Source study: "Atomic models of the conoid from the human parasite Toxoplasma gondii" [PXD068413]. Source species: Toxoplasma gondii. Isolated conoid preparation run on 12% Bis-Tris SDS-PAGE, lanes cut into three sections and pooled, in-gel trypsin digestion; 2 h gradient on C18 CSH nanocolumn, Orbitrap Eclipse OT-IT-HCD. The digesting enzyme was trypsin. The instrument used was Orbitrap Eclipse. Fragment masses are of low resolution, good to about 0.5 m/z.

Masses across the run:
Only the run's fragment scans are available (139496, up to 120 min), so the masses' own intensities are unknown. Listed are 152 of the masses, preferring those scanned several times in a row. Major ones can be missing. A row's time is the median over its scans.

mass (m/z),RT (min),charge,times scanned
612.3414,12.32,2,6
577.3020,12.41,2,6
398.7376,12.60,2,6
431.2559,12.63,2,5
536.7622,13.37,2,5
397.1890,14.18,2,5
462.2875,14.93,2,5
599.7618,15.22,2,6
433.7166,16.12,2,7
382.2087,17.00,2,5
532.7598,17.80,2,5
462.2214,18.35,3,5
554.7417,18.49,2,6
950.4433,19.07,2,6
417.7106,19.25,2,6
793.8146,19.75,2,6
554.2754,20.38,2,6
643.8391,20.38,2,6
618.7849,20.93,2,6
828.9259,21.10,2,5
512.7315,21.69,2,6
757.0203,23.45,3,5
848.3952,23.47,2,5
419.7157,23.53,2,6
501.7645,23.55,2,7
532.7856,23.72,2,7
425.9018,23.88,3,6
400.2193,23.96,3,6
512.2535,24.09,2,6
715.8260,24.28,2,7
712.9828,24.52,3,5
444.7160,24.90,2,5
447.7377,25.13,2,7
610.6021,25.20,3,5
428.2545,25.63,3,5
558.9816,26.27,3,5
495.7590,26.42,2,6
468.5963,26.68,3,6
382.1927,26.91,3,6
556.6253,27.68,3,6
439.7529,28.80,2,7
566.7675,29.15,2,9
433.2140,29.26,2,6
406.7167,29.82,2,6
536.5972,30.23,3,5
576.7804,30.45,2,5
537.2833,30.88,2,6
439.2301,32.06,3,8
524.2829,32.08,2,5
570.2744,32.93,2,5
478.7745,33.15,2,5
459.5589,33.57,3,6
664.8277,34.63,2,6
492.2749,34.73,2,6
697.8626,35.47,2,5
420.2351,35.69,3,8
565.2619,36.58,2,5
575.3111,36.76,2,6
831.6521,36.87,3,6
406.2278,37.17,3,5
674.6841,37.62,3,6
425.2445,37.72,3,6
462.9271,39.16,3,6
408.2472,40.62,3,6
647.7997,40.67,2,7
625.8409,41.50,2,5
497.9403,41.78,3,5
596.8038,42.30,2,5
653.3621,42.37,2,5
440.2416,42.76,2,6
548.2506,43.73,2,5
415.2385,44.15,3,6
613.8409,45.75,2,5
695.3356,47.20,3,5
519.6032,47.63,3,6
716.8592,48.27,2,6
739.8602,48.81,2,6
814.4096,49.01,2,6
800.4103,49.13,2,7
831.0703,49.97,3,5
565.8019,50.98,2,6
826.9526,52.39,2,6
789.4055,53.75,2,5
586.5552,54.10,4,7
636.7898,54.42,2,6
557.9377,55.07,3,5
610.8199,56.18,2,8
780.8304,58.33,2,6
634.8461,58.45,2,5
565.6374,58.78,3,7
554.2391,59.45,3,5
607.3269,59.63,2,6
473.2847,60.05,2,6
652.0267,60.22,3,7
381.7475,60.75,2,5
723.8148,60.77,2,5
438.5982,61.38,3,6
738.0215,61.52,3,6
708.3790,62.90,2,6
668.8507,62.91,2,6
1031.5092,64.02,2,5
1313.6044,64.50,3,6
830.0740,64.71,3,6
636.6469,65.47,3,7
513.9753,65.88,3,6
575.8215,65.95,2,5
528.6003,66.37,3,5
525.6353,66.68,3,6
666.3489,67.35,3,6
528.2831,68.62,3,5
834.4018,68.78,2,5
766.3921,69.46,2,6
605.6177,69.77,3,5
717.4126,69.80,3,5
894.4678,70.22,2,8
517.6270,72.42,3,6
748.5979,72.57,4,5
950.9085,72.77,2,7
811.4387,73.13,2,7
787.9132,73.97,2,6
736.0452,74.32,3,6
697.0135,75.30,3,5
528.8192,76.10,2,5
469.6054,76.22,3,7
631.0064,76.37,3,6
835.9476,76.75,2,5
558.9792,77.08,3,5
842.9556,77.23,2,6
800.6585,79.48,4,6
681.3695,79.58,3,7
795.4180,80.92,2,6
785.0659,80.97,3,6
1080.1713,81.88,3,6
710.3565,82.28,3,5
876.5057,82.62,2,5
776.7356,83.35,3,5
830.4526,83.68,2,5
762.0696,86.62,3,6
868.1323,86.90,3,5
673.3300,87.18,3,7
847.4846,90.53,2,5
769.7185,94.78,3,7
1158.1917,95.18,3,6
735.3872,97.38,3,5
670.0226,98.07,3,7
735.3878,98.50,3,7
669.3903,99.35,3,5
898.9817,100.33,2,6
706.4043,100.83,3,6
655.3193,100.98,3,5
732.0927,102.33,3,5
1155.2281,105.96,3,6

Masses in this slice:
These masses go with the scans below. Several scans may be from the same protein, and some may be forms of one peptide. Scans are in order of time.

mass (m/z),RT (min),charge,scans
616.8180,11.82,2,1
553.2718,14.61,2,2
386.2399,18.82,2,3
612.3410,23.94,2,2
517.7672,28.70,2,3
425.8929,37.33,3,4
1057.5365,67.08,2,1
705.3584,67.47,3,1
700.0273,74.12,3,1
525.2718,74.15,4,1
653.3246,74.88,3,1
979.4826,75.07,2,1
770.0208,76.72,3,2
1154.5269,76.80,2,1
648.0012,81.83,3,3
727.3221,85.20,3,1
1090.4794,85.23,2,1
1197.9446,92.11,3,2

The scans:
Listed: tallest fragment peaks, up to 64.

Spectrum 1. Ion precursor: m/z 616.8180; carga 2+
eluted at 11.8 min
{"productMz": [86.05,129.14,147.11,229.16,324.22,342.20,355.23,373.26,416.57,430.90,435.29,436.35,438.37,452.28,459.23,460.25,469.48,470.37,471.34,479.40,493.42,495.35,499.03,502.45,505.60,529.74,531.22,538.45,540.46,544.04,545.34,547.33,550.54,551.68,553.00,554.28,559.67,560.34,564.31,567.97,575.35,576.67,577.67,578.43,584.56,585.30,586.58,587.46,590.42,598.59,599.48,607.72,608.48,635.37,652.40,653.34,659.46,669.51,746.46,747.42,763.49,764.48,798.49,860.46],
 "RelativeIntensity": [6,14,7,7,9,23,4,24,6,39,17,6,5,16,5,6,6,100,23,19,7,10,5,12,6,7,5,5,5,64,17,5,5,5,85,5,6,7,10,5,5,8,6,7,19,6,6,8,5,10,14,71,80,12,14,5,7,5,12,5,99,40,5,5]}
Putative peptide: RYDEAKPPEK, secure
Protein: CAAX prenyl protease (TGME49_221170, A0A125YGE3)
What each peak is: y4 470.37; b6 763.49; precursor-H2O²⁺ 607.72; b9²⁺ 544.04; b6 13C 764.48; b7²⁺ 430.90; y3 373.26; y4 13C 471.34; b8²⁺ 479.40; b3 435.29; y4-H2O 452.28; y6-NH3 652.40; y1-H2O or a1 129.14; b6-NH3 746.46; b5 635.37; y5 598.59; b4 564.31; y1 147.11; b3 13C 436.35; b6-NH3 13C 747.42; y6-NH3 13C 653.34; y6 669.51; y7 798.49; b7 860.46; b4-NH3 547.33; y3-H2O 355.23

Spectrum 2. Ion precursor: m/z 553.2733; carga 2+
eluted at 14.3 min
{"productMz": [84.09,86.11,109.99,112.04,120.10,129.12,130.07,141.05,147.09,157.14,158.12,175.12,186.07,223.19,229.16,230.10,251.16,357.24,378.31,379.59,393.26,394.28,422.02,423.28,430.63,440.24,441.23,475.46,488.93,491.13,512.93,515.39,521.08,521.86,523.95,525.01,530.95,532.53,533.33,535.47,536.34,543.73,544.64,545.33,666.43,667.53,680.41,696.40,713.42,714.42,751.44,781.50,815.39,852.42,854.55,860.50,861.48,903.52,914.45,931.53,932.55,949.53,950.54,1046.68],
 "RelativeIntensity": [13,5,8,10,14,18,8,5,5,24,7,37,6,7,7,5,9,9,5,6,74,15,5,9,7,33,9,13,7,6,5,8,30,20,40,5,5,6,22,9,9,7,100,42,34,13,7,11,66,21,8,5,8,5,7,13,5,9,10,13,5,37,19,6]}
Putative peptide: RPADSADFAR, secure
Protein: ER membrane protein complex subunit 4 (TGRH88_071010, A0A7J6K4C8)
What each peak is: precursor-H2O²⁺ 544.64; y3 393.26; b7 713.42; y9 949.53; y1 175.12; y6 666.43; b4 440.24; y1-H2O 157.14; b7 13C 714.42; y9 13C 950.54; a1 129.12; y3 13C 394.28; F immonium 120.10; b8 860.50; y6 13C 667.53; y9²⁺ 475.46; b9 931.53; b7-NH3 696.40; b9-NH3 914.45; a9 903.52; b4 13C 441.23; b4-NH3 423.28; b7²⁺ 357.24; y2-NH3 229.16; y8 852.42; y7 781.50; b8 13C 861.48

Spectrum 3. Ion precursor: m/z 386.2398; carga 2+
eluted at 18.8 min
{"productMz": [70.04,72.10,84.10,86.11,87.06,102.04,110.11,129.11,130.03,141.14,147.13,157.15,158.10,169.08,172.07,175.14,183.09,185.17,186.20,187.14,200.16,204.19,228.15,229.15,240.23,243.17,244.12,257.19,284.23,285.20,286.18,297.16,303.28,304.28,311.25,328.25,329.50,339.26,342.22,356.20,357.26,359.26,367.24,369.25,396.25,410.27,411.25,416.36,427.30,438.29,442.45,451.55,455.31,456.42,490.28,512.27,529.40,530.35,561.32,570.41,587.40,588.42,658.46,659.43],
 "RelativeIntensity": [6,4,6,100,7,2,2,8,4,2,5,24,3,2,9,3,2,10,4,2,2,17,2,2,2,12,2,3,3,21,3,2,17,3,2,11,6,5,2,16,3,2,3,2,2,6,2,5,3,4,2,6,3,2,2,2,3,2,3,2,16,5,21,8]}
Putative peptide: LAGNLVGK, secure
Protein: CAAX prenyl protease (TGME49_221170, A0A125YGE3)
What each peak is: a2 157.15; y7 658.46; y3-H2O 285.20; y2 204.19; y3 303.28; b4 356.20; y6 587.40; a4 328.25; b2 185.17; y7 13C 659.43; y1-H2O 129.11; b4-NH3 339.26; y6 13C 588.42; y1 147.13; y4 416.36; V immonium 72.10; b4 13C 357.26

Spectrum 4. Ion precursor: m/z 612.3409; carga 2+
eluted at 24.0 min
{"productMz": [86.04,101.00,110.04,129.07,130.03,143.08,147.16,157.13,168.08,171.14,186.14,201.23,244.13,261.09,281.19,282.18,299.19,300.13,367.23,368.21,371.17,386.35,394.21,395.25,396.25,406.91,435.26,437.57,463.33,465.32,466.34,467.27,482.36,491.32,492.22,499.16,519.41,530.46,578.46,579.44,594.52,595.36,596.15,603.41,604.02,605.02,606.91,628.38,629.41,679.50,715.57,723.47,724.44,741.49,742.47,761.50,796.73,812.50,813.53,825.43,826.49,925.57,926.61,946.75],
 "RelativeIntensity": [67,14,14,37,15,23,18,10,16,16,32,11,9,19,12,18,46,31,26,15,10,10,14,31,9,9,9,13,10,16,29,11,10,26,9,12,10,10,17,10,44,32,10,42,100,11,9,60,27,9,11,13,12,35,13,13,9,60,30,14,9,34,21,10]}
Putative peptide: QGLIAIHTENK, secure
Protein: CAAX prenyl protease (TGME49_221170, A0A125YGE3)
What each peak is: L/I immonium 86.04; y7 812.50; y5 628.38; b3 299.19; precursor-H2O²⁺ 603.41; y1-H2O 129.07; y6 741.49; y8 925.57; b2 186.14; b4-NH3 395.25; y7 13C 813.53; b5-NH3 466.34; y5 13C 629.41; y4 491.32; y8 13C 926.61; y2 261.09; y1 147.16; b3-NH3 282.18; b6-H2O 578.46; b2-H2O 168.08; b5-H2O 465.32; H immonium 110.04; b4-H2O 394.21; y6-H2O 723.47; y6 13C 742.47; b3-H2O 281.19; b7-H2O 715.57; b5-NH3 13C 467.27; y8²⁺ 463.33; b4-NH3 13C 396.25; y7²⁺ 406.91; y2-NH3 244.13; y4 13C 492.22

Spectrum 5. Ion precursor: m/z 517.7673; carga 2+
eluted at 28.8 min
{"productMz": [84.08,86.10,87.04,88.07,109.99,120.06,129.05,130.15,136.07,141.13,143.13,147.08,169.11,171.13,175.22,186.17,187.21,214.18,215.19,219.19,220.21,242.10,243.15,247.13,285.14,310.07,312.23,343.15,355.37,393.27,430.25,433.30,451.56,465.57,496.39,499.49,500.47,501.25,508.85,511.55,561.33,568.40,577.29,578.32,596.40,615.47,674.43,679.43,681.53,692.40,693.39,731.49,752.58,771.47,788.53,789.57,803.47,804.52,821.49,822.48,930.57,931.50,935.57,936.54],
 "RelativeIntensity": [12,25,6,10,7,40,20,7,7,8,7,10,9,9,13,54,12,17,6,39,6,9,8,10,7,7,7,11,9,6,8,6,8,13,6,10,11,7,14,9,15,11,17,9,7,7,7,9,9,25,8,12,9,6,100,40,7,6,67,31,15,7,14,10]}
Putative peptide: VFGGIEQER, secure
Protein: ER membrane protein complex subunit 4 (TGRH88_071010, A0A7J6K4C8)
What each peak is: y7 788.53; F immonium 120.06; y7 13C 789.57; a2 219.19; L/I immonium 86.10; y4 561.33; precursor-H2O²⁺ 508.85; y8 935.57; y1 175.22; y6 or b7 731.49; b2 247.13; y8 13C 936.54; y5 674.43; y7-NH3 771.47

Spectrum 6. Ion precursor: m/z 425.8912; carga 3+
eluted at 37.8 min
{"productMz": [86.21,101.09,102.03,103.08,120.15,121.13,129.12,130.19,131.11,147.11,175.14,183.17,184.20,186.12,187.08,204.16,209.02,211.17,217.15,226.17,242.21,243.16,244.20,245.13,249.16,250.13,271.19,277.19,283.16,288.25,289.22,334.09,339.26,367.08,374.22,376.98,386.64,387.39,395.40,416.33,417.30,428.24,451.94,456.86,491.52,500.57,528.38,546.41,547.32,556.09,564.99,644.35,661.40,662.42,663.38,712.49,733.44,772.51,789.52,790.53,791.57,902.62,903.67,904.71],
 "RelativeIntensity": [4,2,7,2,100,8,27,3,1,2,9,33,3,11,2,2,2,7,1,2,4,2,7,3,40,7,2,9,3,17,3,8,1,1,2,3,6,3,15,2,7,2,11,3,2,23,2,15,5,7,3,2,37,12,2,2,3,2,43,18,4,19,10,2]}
Putative peptide: FEPLKDEELR, secure
Protein: CAAX prenyl protease (TGME49_221170, A0A125YGE3)
What each peak is: F immonium 120.15; y6 789.52; a2 249.16; y5 661.40; y8²⁺ 500.57; y7 902.62; y6 13C 790.53; y2 288.25; y4 546.41; y6²⁺ 395.40; y5 13C 662.42; y7²⁺ 451.94; y7 13C 903.67; y1 175.14; b2 277.19; y3 417.30; y4 13C 547.32; L/I immonium 86.21; y9²⁺ 564.99; b3 374.22; y4-H2O 528.38

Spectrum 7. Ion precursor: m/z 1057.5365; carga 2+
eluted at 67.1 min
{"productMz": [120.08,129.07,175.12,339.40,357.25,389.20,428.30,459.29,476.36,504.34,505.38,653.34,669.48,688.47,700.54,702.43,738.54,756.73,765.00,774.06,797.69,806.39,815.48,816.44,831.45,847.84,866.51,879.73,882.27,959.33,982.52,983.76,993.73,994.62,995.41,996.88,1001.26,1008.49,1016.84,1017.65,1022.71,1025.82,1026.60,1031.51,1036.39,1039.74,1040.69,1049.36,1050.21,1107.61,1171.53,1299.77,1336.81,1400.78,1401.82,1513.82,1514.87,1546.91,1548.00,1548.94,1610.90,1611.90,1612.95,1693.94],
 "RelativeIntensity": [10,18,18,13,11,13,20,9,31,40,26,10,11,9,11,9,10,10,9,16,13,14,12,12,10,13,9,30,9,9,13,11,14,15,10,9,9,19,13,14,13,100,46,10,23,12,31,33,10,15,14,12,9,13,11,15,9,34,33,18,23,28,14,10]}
Putative peptide: KLDFPLTQLYEM[+15.9949]DNSKR, secure
Protein: CAAX prenyl protease (TGME49_221170, A0A125YGE3)
What each peak is: y4 or b4 504.34; a4 476.36; y14²⁺ 879.73; y13 or b13 1610.90; y1 175.12; y12 1513.82; y16²⁺ 993.73; y9 1171.53; y11 1400.78; b3-H2O 339.40; y10 1299.77; b9-NH3 1039.74; b7 815.48; y11 13C 1401.82; b3 357.25; F immonium 120.08; y12 13C 1514.87

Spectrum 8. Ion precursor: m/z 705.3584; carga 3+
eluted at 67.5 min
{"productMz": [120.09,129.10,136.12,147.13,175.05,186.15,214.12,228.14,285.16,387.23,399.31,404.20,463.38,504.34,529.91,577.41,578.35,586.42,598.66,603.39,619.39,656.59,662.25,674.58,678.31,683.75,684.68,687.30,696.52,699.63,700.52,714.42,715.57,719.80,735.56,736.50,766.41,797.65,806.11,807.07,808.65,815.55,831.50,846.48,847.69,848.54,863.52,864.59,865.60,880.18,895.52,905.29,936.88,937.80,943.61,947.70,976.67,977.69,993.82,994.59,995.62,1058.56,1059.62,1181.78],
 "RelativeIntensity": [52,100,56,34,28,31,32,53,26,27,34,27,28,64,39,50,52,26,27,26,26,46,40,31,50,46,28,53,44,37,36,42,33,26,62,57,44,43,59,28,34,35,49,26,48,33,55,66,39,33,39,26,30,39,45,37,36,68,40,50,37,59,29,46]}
Same neutral mass as scan 7, in a different charge state and at about the same time. The peaks in common include that scan's b7, y1 and y16²⁺.
Putative peptide: KLDFPLTQLYEM[+15.9949]DNSKR, secure
Protein: CAAX prenyl protease (TGME49_221170, A0A125YGE3)
What each peak is: y4 or b4 504.34; y8 1058.56; y13²⁺ or b13²⁺ 806.11; Y immonium 136.12; F immonium 120.09; b8 943.61; y6 766.41; b6 714.42; y16²⁺ 993.82; y8²⁺ 529.91; y7 895.52; precursor-H2O³⁺ 699.63; b7 815.55; y15²⁺ 936.88; y8 13C 1059.62; y1 175.05; b8-H2O²⁺ 463.38; y2-H2O 285.16; y9²⁺ 586.42; y5 619.39

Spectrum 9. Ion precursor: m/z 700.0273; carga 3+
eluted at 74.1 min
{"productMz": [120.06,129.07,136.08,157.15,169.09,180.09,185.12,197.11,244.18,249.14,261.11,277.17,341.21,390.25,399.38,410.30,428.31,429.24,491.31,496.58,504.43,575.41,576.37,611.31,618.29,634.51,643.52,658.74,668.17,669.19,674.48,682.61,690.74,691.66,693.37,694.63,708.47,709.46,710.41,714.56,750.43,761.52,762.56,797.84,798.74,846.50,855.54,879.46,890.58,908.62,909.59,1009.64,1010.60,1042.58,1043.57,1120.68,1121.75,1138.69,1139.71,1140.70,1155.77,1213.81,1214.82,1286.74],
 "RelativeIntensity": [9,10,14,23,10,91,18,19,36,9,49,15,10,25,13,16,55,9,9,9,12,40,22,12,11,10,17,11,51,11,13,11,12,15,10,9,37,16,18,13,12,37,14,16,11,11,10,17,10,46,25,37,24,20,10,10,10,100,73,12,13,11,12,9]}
Against scan 8, this peptide measures about 15.99 Da lighter. Recurring here: scan 8's b6. Moved by the same mass: that scan's y6 to 750.43, y7 to 879.46, y8 to 1042.58.
Putative peptide: KLDFPLTQLYEMDNSKR, secure
Protein: CAAX prenyl protease (TGME49_221170, A0A125YGE3)
What each peak is: y3 390.25; y1-H2O 157.15; y8 1042.58; y7 879.46; b13²⁺ or y13²⁺ 797.84; Y immonium 136.08; y9 1155.77; b6 714.56; y4 or b4 504.43; y6 750.43; y8 13C 1043.57; F immonium 120.06

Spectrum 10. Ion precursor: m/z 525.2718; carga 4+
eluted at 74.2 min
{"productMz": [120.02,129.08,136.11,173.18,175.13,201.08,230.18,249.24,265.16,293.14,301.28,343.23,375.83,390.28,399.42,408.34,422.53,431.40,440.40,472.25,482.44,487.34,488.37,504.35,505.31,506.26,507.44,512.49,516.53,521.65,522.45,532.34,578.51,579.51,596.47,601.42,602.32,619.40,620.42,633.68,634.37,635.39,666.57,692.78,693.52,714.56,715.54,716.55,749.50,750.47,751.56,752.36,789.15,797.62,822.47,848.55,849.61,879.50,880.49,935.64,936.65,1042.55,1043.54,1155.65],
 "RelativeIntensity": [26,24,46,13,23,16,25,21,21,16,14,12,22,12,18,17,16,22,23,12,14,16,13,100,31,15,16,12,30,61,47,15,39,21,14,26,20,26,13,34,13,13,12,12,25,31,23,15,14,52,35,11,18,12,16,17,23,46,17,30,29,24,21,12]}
Same neutral mass as scan 9, at another charge and at about the same time. Recurring here: scan 9's b6, y3, y6, y7, y8 and y9.
Putative peptide: KLDFPLTQLYEMDNSKR, secure
Protein: CAAX prenyl protease (TGME49_221170, A0A125YGE3)
What each peak is: y4 or b4 504.35; y8²⁺ 521.65; y6 750.47; y7 879.50; Y immonium 136.11; y9²⁺ 578.51; b6 714.56; F immonium 120.02; y5 619.40; y8 1042.55; y7²⁺ 440.40; y1 175.13; y6²⁺ 375.83; b13-H2O²⁺ or y13-H2O²⁺ 789.15; y7 13C 880.49; b7²⁺ 408.34; b4-NH3 or y4-NH3 487.34; y12²⁺ 749.50; b5²⁺ 301.28; y5 13C 620.42; y3 390.28; b8²⁺ 472.25; y9 1155.65; y11²⁺ 692.78

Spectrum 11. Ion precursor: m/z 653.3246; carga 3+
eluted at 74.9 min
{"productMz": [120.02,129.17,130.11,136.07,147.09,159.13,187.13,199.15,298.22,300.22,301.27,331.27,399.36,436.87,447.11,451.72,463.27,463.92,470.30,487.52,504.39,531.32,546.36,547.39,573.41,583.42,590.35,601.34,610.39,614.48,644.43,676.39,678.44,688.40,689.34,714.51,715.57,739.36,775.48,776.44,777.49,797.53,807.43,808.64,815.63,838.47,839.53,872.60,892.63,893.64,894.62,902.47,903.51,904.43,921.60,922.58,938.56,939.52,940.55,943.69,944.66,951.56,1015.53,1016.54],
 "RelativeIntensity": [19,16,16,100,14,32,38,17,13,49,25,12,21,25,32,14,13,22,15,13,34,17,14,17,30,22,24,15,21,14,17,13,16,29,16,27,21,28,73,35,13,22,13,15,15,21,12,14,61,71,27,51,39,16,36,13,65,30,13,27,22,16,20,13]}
Relative to scan 8, the neutral mass is about 156.10 Da lighter. Recurring here: that scan's b6, b7 and b8. Shifted by that mass: scan 8's y5 to 463.27 (y4 here), y7 to 739.36 (y6 here), y8 to 902.47 (y7 here).
Putative peptide: KLDFPLTQLYEM[+15.9949]DNSK, secure
Protein: CAAX prenyl protease (TGME49_221170, A0A125YGE3)
What each peak is: Y immonium 136.07; y7 902.47; b4 504.39; a5 573.41; y6 739.36; b8 943.69; b6 714.51; b5-H2O 583.42; y5 or b10²⁺ 610.39; y8 1015.53; F immonium 120.02; y1-H2O 129.17; b7 815.63; b5 601.34; y1 147.09; y8 13C 1016.54; y4 463.27; y3-NH3 331.27

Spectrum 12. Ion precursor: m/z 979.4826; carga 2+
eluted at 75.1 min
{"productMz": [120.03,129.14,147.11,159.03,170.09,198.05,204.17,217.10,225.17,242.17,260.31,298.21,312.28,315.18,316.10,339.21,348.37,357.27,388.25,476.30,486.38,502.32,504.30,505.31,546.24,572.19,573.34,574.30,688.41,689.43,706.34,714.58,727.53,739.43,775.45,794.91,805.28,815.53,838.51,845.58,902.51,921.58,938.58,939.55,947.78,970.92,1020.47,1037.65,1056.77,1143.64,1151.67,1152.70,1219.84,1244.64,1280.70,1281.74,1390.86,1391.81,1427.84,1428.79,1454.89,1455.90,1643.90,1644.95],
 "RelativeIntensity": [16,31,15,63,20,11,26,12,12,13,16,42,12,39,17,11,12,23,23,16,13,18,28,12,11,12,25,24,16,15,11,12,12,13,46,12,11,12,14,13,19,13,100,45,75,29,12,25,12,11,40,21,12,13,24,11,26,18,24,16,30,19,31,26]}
The same neutral mass as scan 11, at another charge and at about the same time. Recurring here: scan 11's b4, b6, b7, y1, y6 and y7.
Putative peptide: KLDFPLTQLYEM[+15.9949]DNSK, secure
Protein: CAAX prenyl protease (TGME49_221170, A0A125YGE3)
What each peak is: y1-H2O 129.14; y12 1454.89; b4 504.30; a5 573.34; b3 357.27; y12 13C 1455.90; y7 902.51; a4 476.30; F immonium 120.03; y1 147.11; b2 242.17; y6 739.43; y10 1244.64; b4-H2O 486.38; b2-NH3 225.17; b7 815.53; y3 348.37; b10 1219.84; b4 13C 505.31; y2-NH3 217.10; b9 1056.77; b6 714.58; b3-H2O 339.21; y9 1143.64

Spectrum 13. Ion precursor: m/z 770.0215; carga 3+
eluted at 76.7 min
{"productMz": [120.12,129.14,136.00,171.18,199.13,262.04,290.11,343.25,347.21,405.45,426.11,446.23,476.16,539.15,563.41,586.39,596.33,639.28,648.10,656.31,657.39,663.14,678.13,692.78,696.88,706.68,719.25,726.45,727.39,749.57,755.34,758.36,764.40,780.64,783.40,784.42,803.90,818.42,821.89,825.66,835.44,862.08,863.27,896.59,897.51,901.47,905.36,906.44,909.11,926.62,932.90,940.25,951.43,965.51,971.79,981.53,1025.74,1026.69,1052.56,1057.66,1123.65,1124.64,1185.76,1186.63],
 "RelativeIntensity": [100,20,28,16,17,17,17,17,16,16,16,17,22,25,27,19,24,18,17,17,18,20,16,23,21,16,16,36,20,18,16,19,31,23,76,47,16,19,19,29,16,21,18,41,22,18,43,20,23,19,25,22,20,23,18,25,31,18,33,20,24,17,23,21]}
Putative peptide: KNEFEADAFAC[+57.0215]ELGYSESLK, secure
Protein: CAAX prenyl protease (TGME49_221170, A0A125YGE3)
What each peak is: F immonium 120.12; y7 783.40; y7 13C 784.42; b8 905.36; y8 896.59; y6 726.45; b9 1052.56; precursor-H2O³⁺ 764.40; y9 1025.74; Y immonium 136.00; y5 563.41; b17²⁺ 981.53; b10 1123.65; y10 1185.76; y8 13C 897.51; y10 13C 1186.63; y1-H2O 129.14; y6 13C 727.39; b8 13C 906.44; y9 13C 1026.69; b10 13C 1124.64; y3 347.21; b6 719.25

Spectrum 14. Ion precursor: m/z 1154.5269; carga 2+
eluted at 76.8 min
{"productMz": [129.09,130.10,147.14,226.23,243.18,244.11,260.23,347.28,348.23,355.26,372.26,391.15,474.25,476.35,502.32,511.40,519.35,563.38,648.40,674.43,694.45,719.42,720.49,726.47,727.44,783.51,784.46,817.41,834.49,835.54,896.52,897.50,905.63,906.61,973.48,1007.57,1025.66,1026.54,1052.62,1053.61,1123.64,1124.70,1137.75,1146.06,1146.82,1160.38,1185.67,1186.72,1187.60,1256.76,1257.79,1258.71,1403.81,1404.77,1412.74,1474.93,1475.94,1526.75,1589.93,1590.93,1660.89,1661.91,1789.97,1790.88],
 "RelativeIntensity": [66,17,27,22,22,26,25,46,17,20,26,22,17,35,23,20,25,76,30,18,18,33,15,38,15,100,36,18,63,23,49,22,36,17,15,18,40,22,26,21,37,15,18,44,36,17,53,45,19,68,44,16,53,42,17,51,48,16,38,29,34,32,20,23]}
The same neutral mass as scan 13, at another charge and at about the same time. Recurring here: scan 13's b10, y3, y5, y6, y7, y8, y9 and y10.
Putative peptide: KNEFEADAFAC[+57.0215]ELGYSESLK, secure
Protein: CAAX prenyl protease (TGME49_221170, A0A125YGE3)
What each peak is: y7 783.51; y5 563.38; y11 1256.76; b7 834.49; y10 1185.67; y12 1403.81; y13 1474.93; y8 896.52; y13 13C 1475.94; y3 347.28; y10 13C 1186.72; y11 13C 1257.79; y12 13C 1404.77; y9 1025.66; y6 726.47; y14 1589.93; b10 1123.64; y7 13C 784.46; b8 905.63; y4 476.35; y15 1660.89; b6 719.42; y15 13C 1661.91; b5 648.40; y14 13C 1590.93; y1 147.14; b9 1052.62; b3 372.26; y2 260.23; b4 519.35; b7 13C 835.54; y16 13C 1790.88; b4-NH3 502.32; b2 243.18; y9 13C 1026.54; b2-NH3 226.23; y8 13C 897.50; b9 13C 1053.61; b3-NH3 355.26; y16 1789.97; y9-H2O 1007.57; b7-NH3 817.41; b8 13C 906.61; b12 1412.74; b6 13C 720.49; y6 13C 727.44; b10 13C 1124.70

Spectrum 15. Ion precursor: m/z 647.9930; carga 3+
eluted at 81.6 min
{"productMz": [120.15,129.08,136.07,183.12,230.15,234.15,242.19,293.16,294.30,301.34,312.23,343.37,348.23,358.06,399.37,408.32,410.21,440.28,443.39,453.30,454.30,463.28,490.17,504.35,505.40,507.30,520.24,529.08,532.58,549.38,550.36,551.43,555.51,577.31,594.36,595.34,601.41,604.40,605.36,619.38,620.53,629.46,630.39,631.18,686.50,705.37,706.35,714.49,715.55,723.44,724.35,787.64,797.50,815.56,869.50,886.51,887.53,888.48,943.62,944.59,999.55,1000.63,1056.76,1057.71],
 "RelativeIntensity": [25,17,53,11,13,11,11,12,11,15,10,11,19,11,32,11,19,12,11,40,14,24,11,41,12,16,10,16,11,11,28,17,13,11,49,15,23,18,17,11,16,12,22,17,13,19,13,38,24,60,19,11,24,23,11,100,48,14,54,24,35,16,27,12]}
Against scan 12, the neutral mass is about 15.99 Da lighter. The peaks in common include scan 12's b2, b4, b6, b7, b9 and y3. Shifted by that mass: scan 12's y6 to 723.44, y7 to 886.51.
Putative peptide: KLDFPLTQLYEMDNSK, secure
Protein: CAAX prenyl protease (TGME49_221170, A0A125YGE3)
What each peak is: y7 886.51; y6 723.44; b8 943.62; Y immonium 136.07; y5 594.36; y7 13C 887.53; b4 504.35; b6 714.49; y8 999.55; b9 1056.76; F immonium 120.15; b8 13C 944.59; y4 463.28; b7-H2O 797.50; b5 601.41; b7 815.56; y6 13C 724.35; y3 348.23; y6-H2O 705.37; b9²⁺ 529.08; y8 13C 1000.63; y5 13C 595.34; b5²⁺ 301.34; a6 686.50; b4 13C 505.40; b9 13C 1057.71; y2 234.15; b2 242.19; b6²⁺ 358.06; b7²⁺ 408.32; y5-NH3 577.31

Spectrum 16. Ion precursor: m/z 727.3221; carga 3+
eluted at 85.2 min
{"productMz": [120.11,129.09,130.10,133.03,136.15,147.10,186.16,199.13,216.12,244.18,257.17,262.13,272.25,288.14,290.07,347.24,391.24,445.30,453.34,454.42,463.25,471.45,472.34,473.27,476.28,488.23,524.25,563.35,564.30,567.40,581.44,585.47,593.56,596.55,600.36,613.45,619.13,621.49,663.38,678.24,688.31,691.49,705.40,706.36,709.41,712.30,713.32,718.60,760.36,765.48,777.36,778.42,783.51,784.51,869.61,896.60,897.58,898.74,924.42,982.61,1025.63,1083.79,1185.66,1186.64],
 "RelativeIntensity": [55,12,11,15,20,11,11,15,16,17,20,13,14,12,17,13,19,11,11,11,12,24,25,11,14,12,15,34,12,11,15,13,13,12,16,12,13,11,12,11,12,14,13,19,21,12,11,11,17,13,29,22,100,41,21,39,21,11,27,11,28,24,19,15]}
Against scan 14, the neutral mass is about 128.09 Da lighter. The peaks in common include that scan's y1, y3, y4, y5, y7, y8, y9 and y10. Shifted by that mass: scan 14's b3 to 244.18 (b2 here), b4 to 391.24 (b3 here), b7 to 706.36 (b6 here), b8 to 777.36 (b7 here), b9 to 924.42 (b8 here).
Putative peptide: NEFEADAFAC[+57.0215]ELGYSESLK, secure
Protein: CAAX prenyl protease (TGME49_221170, A0A125YGE3)
What each peak is: y7 783.51; F immonium 120.11; y7 13C 784.51; y8 896.60; y5 563.35; b7 777.36; y9 1025.63; b8 924.42; y8 13C 897.58; y6-NH3 709.41; Y immonium 136.15; b3 391.24; y10 1185.66; b6 706.36; b2 244.18; b7-NH3 760.36; a2 216.12; y10 13C 1186.64; y4 476.28; y7-H2O 765.48; y10²⁺ 593.56; y3 347.24; b6-H2O 688.31; y5 13C 564.30; y1 147.10

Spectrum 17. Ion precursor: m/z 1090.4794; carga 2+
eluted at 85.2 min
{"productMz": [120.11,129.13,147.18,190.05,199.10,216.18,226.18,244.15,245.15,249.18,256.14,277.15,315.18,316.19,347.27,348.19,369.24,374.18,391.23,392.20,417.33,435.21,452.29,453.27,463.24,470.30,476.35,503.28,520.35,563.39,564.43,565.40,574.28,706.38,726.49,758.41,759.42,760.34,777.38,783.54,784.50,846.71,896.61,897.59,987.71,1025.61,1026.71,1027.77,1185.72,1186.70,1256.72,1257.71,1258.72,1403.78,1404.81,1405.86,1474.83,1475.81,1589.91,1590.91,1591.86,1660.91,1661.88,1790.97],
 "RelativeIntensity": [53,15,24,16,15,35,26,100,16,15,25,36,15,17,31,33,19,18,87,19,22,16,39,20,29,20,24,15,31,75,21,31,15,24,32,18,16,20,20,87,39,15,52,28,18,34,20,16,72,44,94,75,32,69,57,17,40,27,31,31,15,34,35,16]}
Same neutral mass as scan 16, at another charge and at about the same time. Recurring here: that scan's y1, y3, y4, y5, y7, y8, y9 and y10.
Putative peptide: NEFEADAFAC[+57.0215]ELGYSESLK, secure
Protein: CAAX prenyl protease (TGME49_221170, A0A125YGE3)
What each peak is: b2 244.15; y11 1256.72; y7 783.54; b3 391.23; y5 563.39; y11 13C 1257.71; y10 1185.72; y12 1403.78; y12 13C 1404.81; F immonium 120.11; y8 896.61; y10 13C 1186.70; y13 1474.83; y7 13C 784.50; a2 216.18; y15 13C 1661.88; y9 1025.61; y15 1660.91; y6 726.49; y14 1589.91; b4 520.35; y14 13C 1590.91; y3 347.27; y8 13C 897.59; y13 13C 1475.81; b2-H2O 226.18; b6 706.38; y4 476.35; y1 147.18; y5 13C 564.43; y9 13C 1026.71; b7-NH3 760.34; b7 777.38; b3 13C 392.20; b3-NH3 374.18; b5-NH3 574.28; b4-NH3 503.28

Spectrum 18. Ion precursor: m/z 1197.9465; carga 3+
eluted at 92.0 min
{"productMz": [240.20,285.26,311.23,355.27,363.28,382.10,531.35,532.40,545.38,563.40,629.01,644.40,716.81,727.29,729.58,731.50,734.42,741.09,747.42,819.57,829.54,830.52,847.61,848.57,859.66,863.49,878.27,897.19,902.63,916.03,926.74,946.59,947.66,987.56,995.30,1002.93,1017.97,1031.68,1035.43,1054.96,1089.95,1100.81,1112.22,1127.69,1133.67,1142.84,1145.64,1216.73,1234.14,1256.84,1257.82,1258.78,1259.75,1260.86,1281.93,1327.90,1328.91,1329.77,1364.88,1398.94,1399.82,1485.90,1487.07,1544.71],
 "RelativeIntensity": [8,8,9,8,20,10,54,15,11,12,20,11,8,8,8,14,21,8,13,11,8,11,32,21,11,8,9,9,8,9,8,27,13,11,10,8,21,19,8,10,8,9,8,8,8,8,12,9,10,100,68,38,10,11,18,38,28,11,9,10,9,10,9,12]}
Putative peptide: GNLPPPASLPSPPGFAFTESAASAAPAAASQSLPATSR, probable
Protein: ER membrane protein complex subunit 4 (TGRH88_071010, A0A7J6K4C8)
What each peak is: y13 1256.84; y13 13C 1257.82; y5 531.35; y14 1327.90; b9 847.61; y14 13C 1328.91; y9 946.59; b9 13C 848.57; b8 734.42; y13²⁺ 629.01; y3 363.28; b11 1031.68; y5 13C 532.40; y7 731.50; y9 13C 947.66; y6 644.40; a9 819.57; y8 859.66; b9-NH3 830.52; y15 1398.94; b4 382.10; y16 1485.90; y16 13C 1487.07; y15 13C 1399.82; b3 285.26; b9-H2O 829.54; b10-H2O 926.74; b5²⁺ 240.20

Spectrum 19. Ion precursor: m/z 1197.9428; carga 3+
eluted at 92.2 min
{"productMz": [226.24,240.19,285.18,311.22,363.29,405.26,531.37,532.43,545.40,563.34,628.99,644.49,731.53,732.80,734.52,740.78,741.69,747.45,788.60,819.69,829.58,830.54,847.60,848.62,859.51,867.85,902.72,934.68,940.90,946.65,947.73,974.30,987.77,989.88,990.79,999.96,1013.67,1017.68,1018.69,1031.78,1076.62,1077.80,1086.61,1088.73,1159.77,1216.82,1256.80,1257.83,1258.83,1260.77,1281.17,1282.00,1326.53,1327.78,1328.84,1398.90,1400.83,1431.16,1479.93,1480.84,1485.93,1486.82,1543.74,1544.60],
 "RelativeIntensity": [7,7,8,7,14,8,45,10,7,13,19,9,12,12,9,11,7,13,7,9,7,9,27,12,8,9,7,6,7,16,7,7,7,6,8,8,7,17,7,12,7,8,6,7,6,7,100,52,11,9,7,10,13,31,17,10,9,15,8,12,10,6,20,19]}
The same precursor as scan 18 and at about the same time. The peaks in common include scan 18's y7, y8, y9, y13, y13²⁺, y14, y15 and y16.
Putative peptide: GNLPPPASLPSPPGFAFTESAASAAPAAASQSLPATSR, probable
Protein: ER membrane protein complex subunit 4 (TGRH88_071010, A0A7J6K4C8)
What each peak is: y13 1256.80; y13 13C 1257.83; y5 531.37; y14 1327.78; b9 847.60; y13²⁺ 628.99; y14 13C 1328.84; y10 1017.68; y9 946.65; b31²⁺ 1431.16; y3 363.29; b11 1031.78; y7 731.53; b9 13C 848.62; y16 1485.93; y15 1398.90; y5 13C 532.43; b8 734.52; y6 644.49; b9-NH3 830.54; y8 859.51; b3 285.18; y27²⁺ 1281.17; y9 13C 947.73; y11 1088.73; b11-H2O 1013.67; b20-H2O²⁺ 974.30; b9-H2O 829.58; y12 1159.77; y16 13C 1486.82

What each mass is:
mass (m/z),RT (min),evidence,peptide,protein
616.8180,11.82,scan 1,RYDEAKPPEK,CAAX prenyl protease (A0A125YGE3)
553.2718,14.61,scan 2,RPADSADFAR,ER membrane protein complex subunit 4 (A0A7J6K4C8)
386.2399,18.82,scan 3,LAGNLVGK,CAAX prenyl protease (A0A125YGE3)
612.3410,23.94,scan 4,QGLIAIHTENK,CAAX prenyl protease (A0A125YGE3)
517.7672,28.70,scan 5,VFGGIEQER,ER membrane protein complex subunit 4 (A0A7J6K4C8)
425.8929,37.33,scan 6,FEPLKDEELR,CAAX prenyl protease (A0A125YGE3)
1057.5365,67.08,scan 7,KLDFPLTQLYEM[+15.9949]DNSKR,CAAX prenyl protease (A0A125YGE3)
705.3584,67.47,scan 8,KLDFPLTQLYEM[+15.9949]DNSKR,CAAX prenyl protease (A0A125YGE3)
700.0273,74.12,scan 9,KLDFPLTQLYEMDNSKR,CAAX prenyl protease (A0A125YGE3)
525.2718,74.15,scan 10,KLDFPLTQLYEMDNSKR,CAAX prenyl protease (A0A125YGE3)
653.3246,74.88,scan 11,KLDFPLTQLYEM[+15.9949]DNSK,CAAX prenyl protease (A0A125YGE3)
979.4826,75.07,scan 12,KLDFPLTQLYEM[+15.9949]DNSK,CAAX prenyl protease (A0A125YGE3)
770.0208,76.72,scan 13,KNEFEADAFAC[+57.0215]ELGYSESLK,CAAX prenyl protease (A0A125YGE3)
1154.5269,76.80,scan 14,KNEFEADAFAC[+57.0215]ELGYSESLK,CAAX prenyl protease (A0A125YGE3)
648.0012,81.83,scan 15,KLDFPLTQLYEMDNSK,CAAX prenyl protease (A0A125YGE3)
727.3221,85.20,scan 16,NEFEADAFAC[+57.0215]ELGYSESLK,CAAX prenyl protease (A0A125YGE3)
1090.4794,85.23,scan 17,NEFEADAFAC[+57.0215]ELGYSESLK,CAAX prenyl protease (A0A125YGE3)
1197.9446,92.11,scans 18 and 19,GNLPPPASLPSPPGFAFTESAASAAPAAASQSLPATSR,ER membrane protein complex subunit 4 (A0A7J6K4C8)

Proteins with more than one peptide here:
- Scans 1, 3, 4, 6, 7, 8, 9, 10, 11, 12, 13, 14, 15, 16 and 17: 8 peptides of CAAX prenyl protease (TGME49_221170, A0A125YGE3). These scans cover residues 40-49, 99-106, 217-226, 235-251 and 365-395 of its 432 residues.
- Scans 2, 5, 18 and 19: 3 peptides of ER membrane protein complex subunit 4 (TGRH88_071010, A0A7J6K4C8). These scans cover residues 4-13, 31-68 and 133-141 of its 229 residues.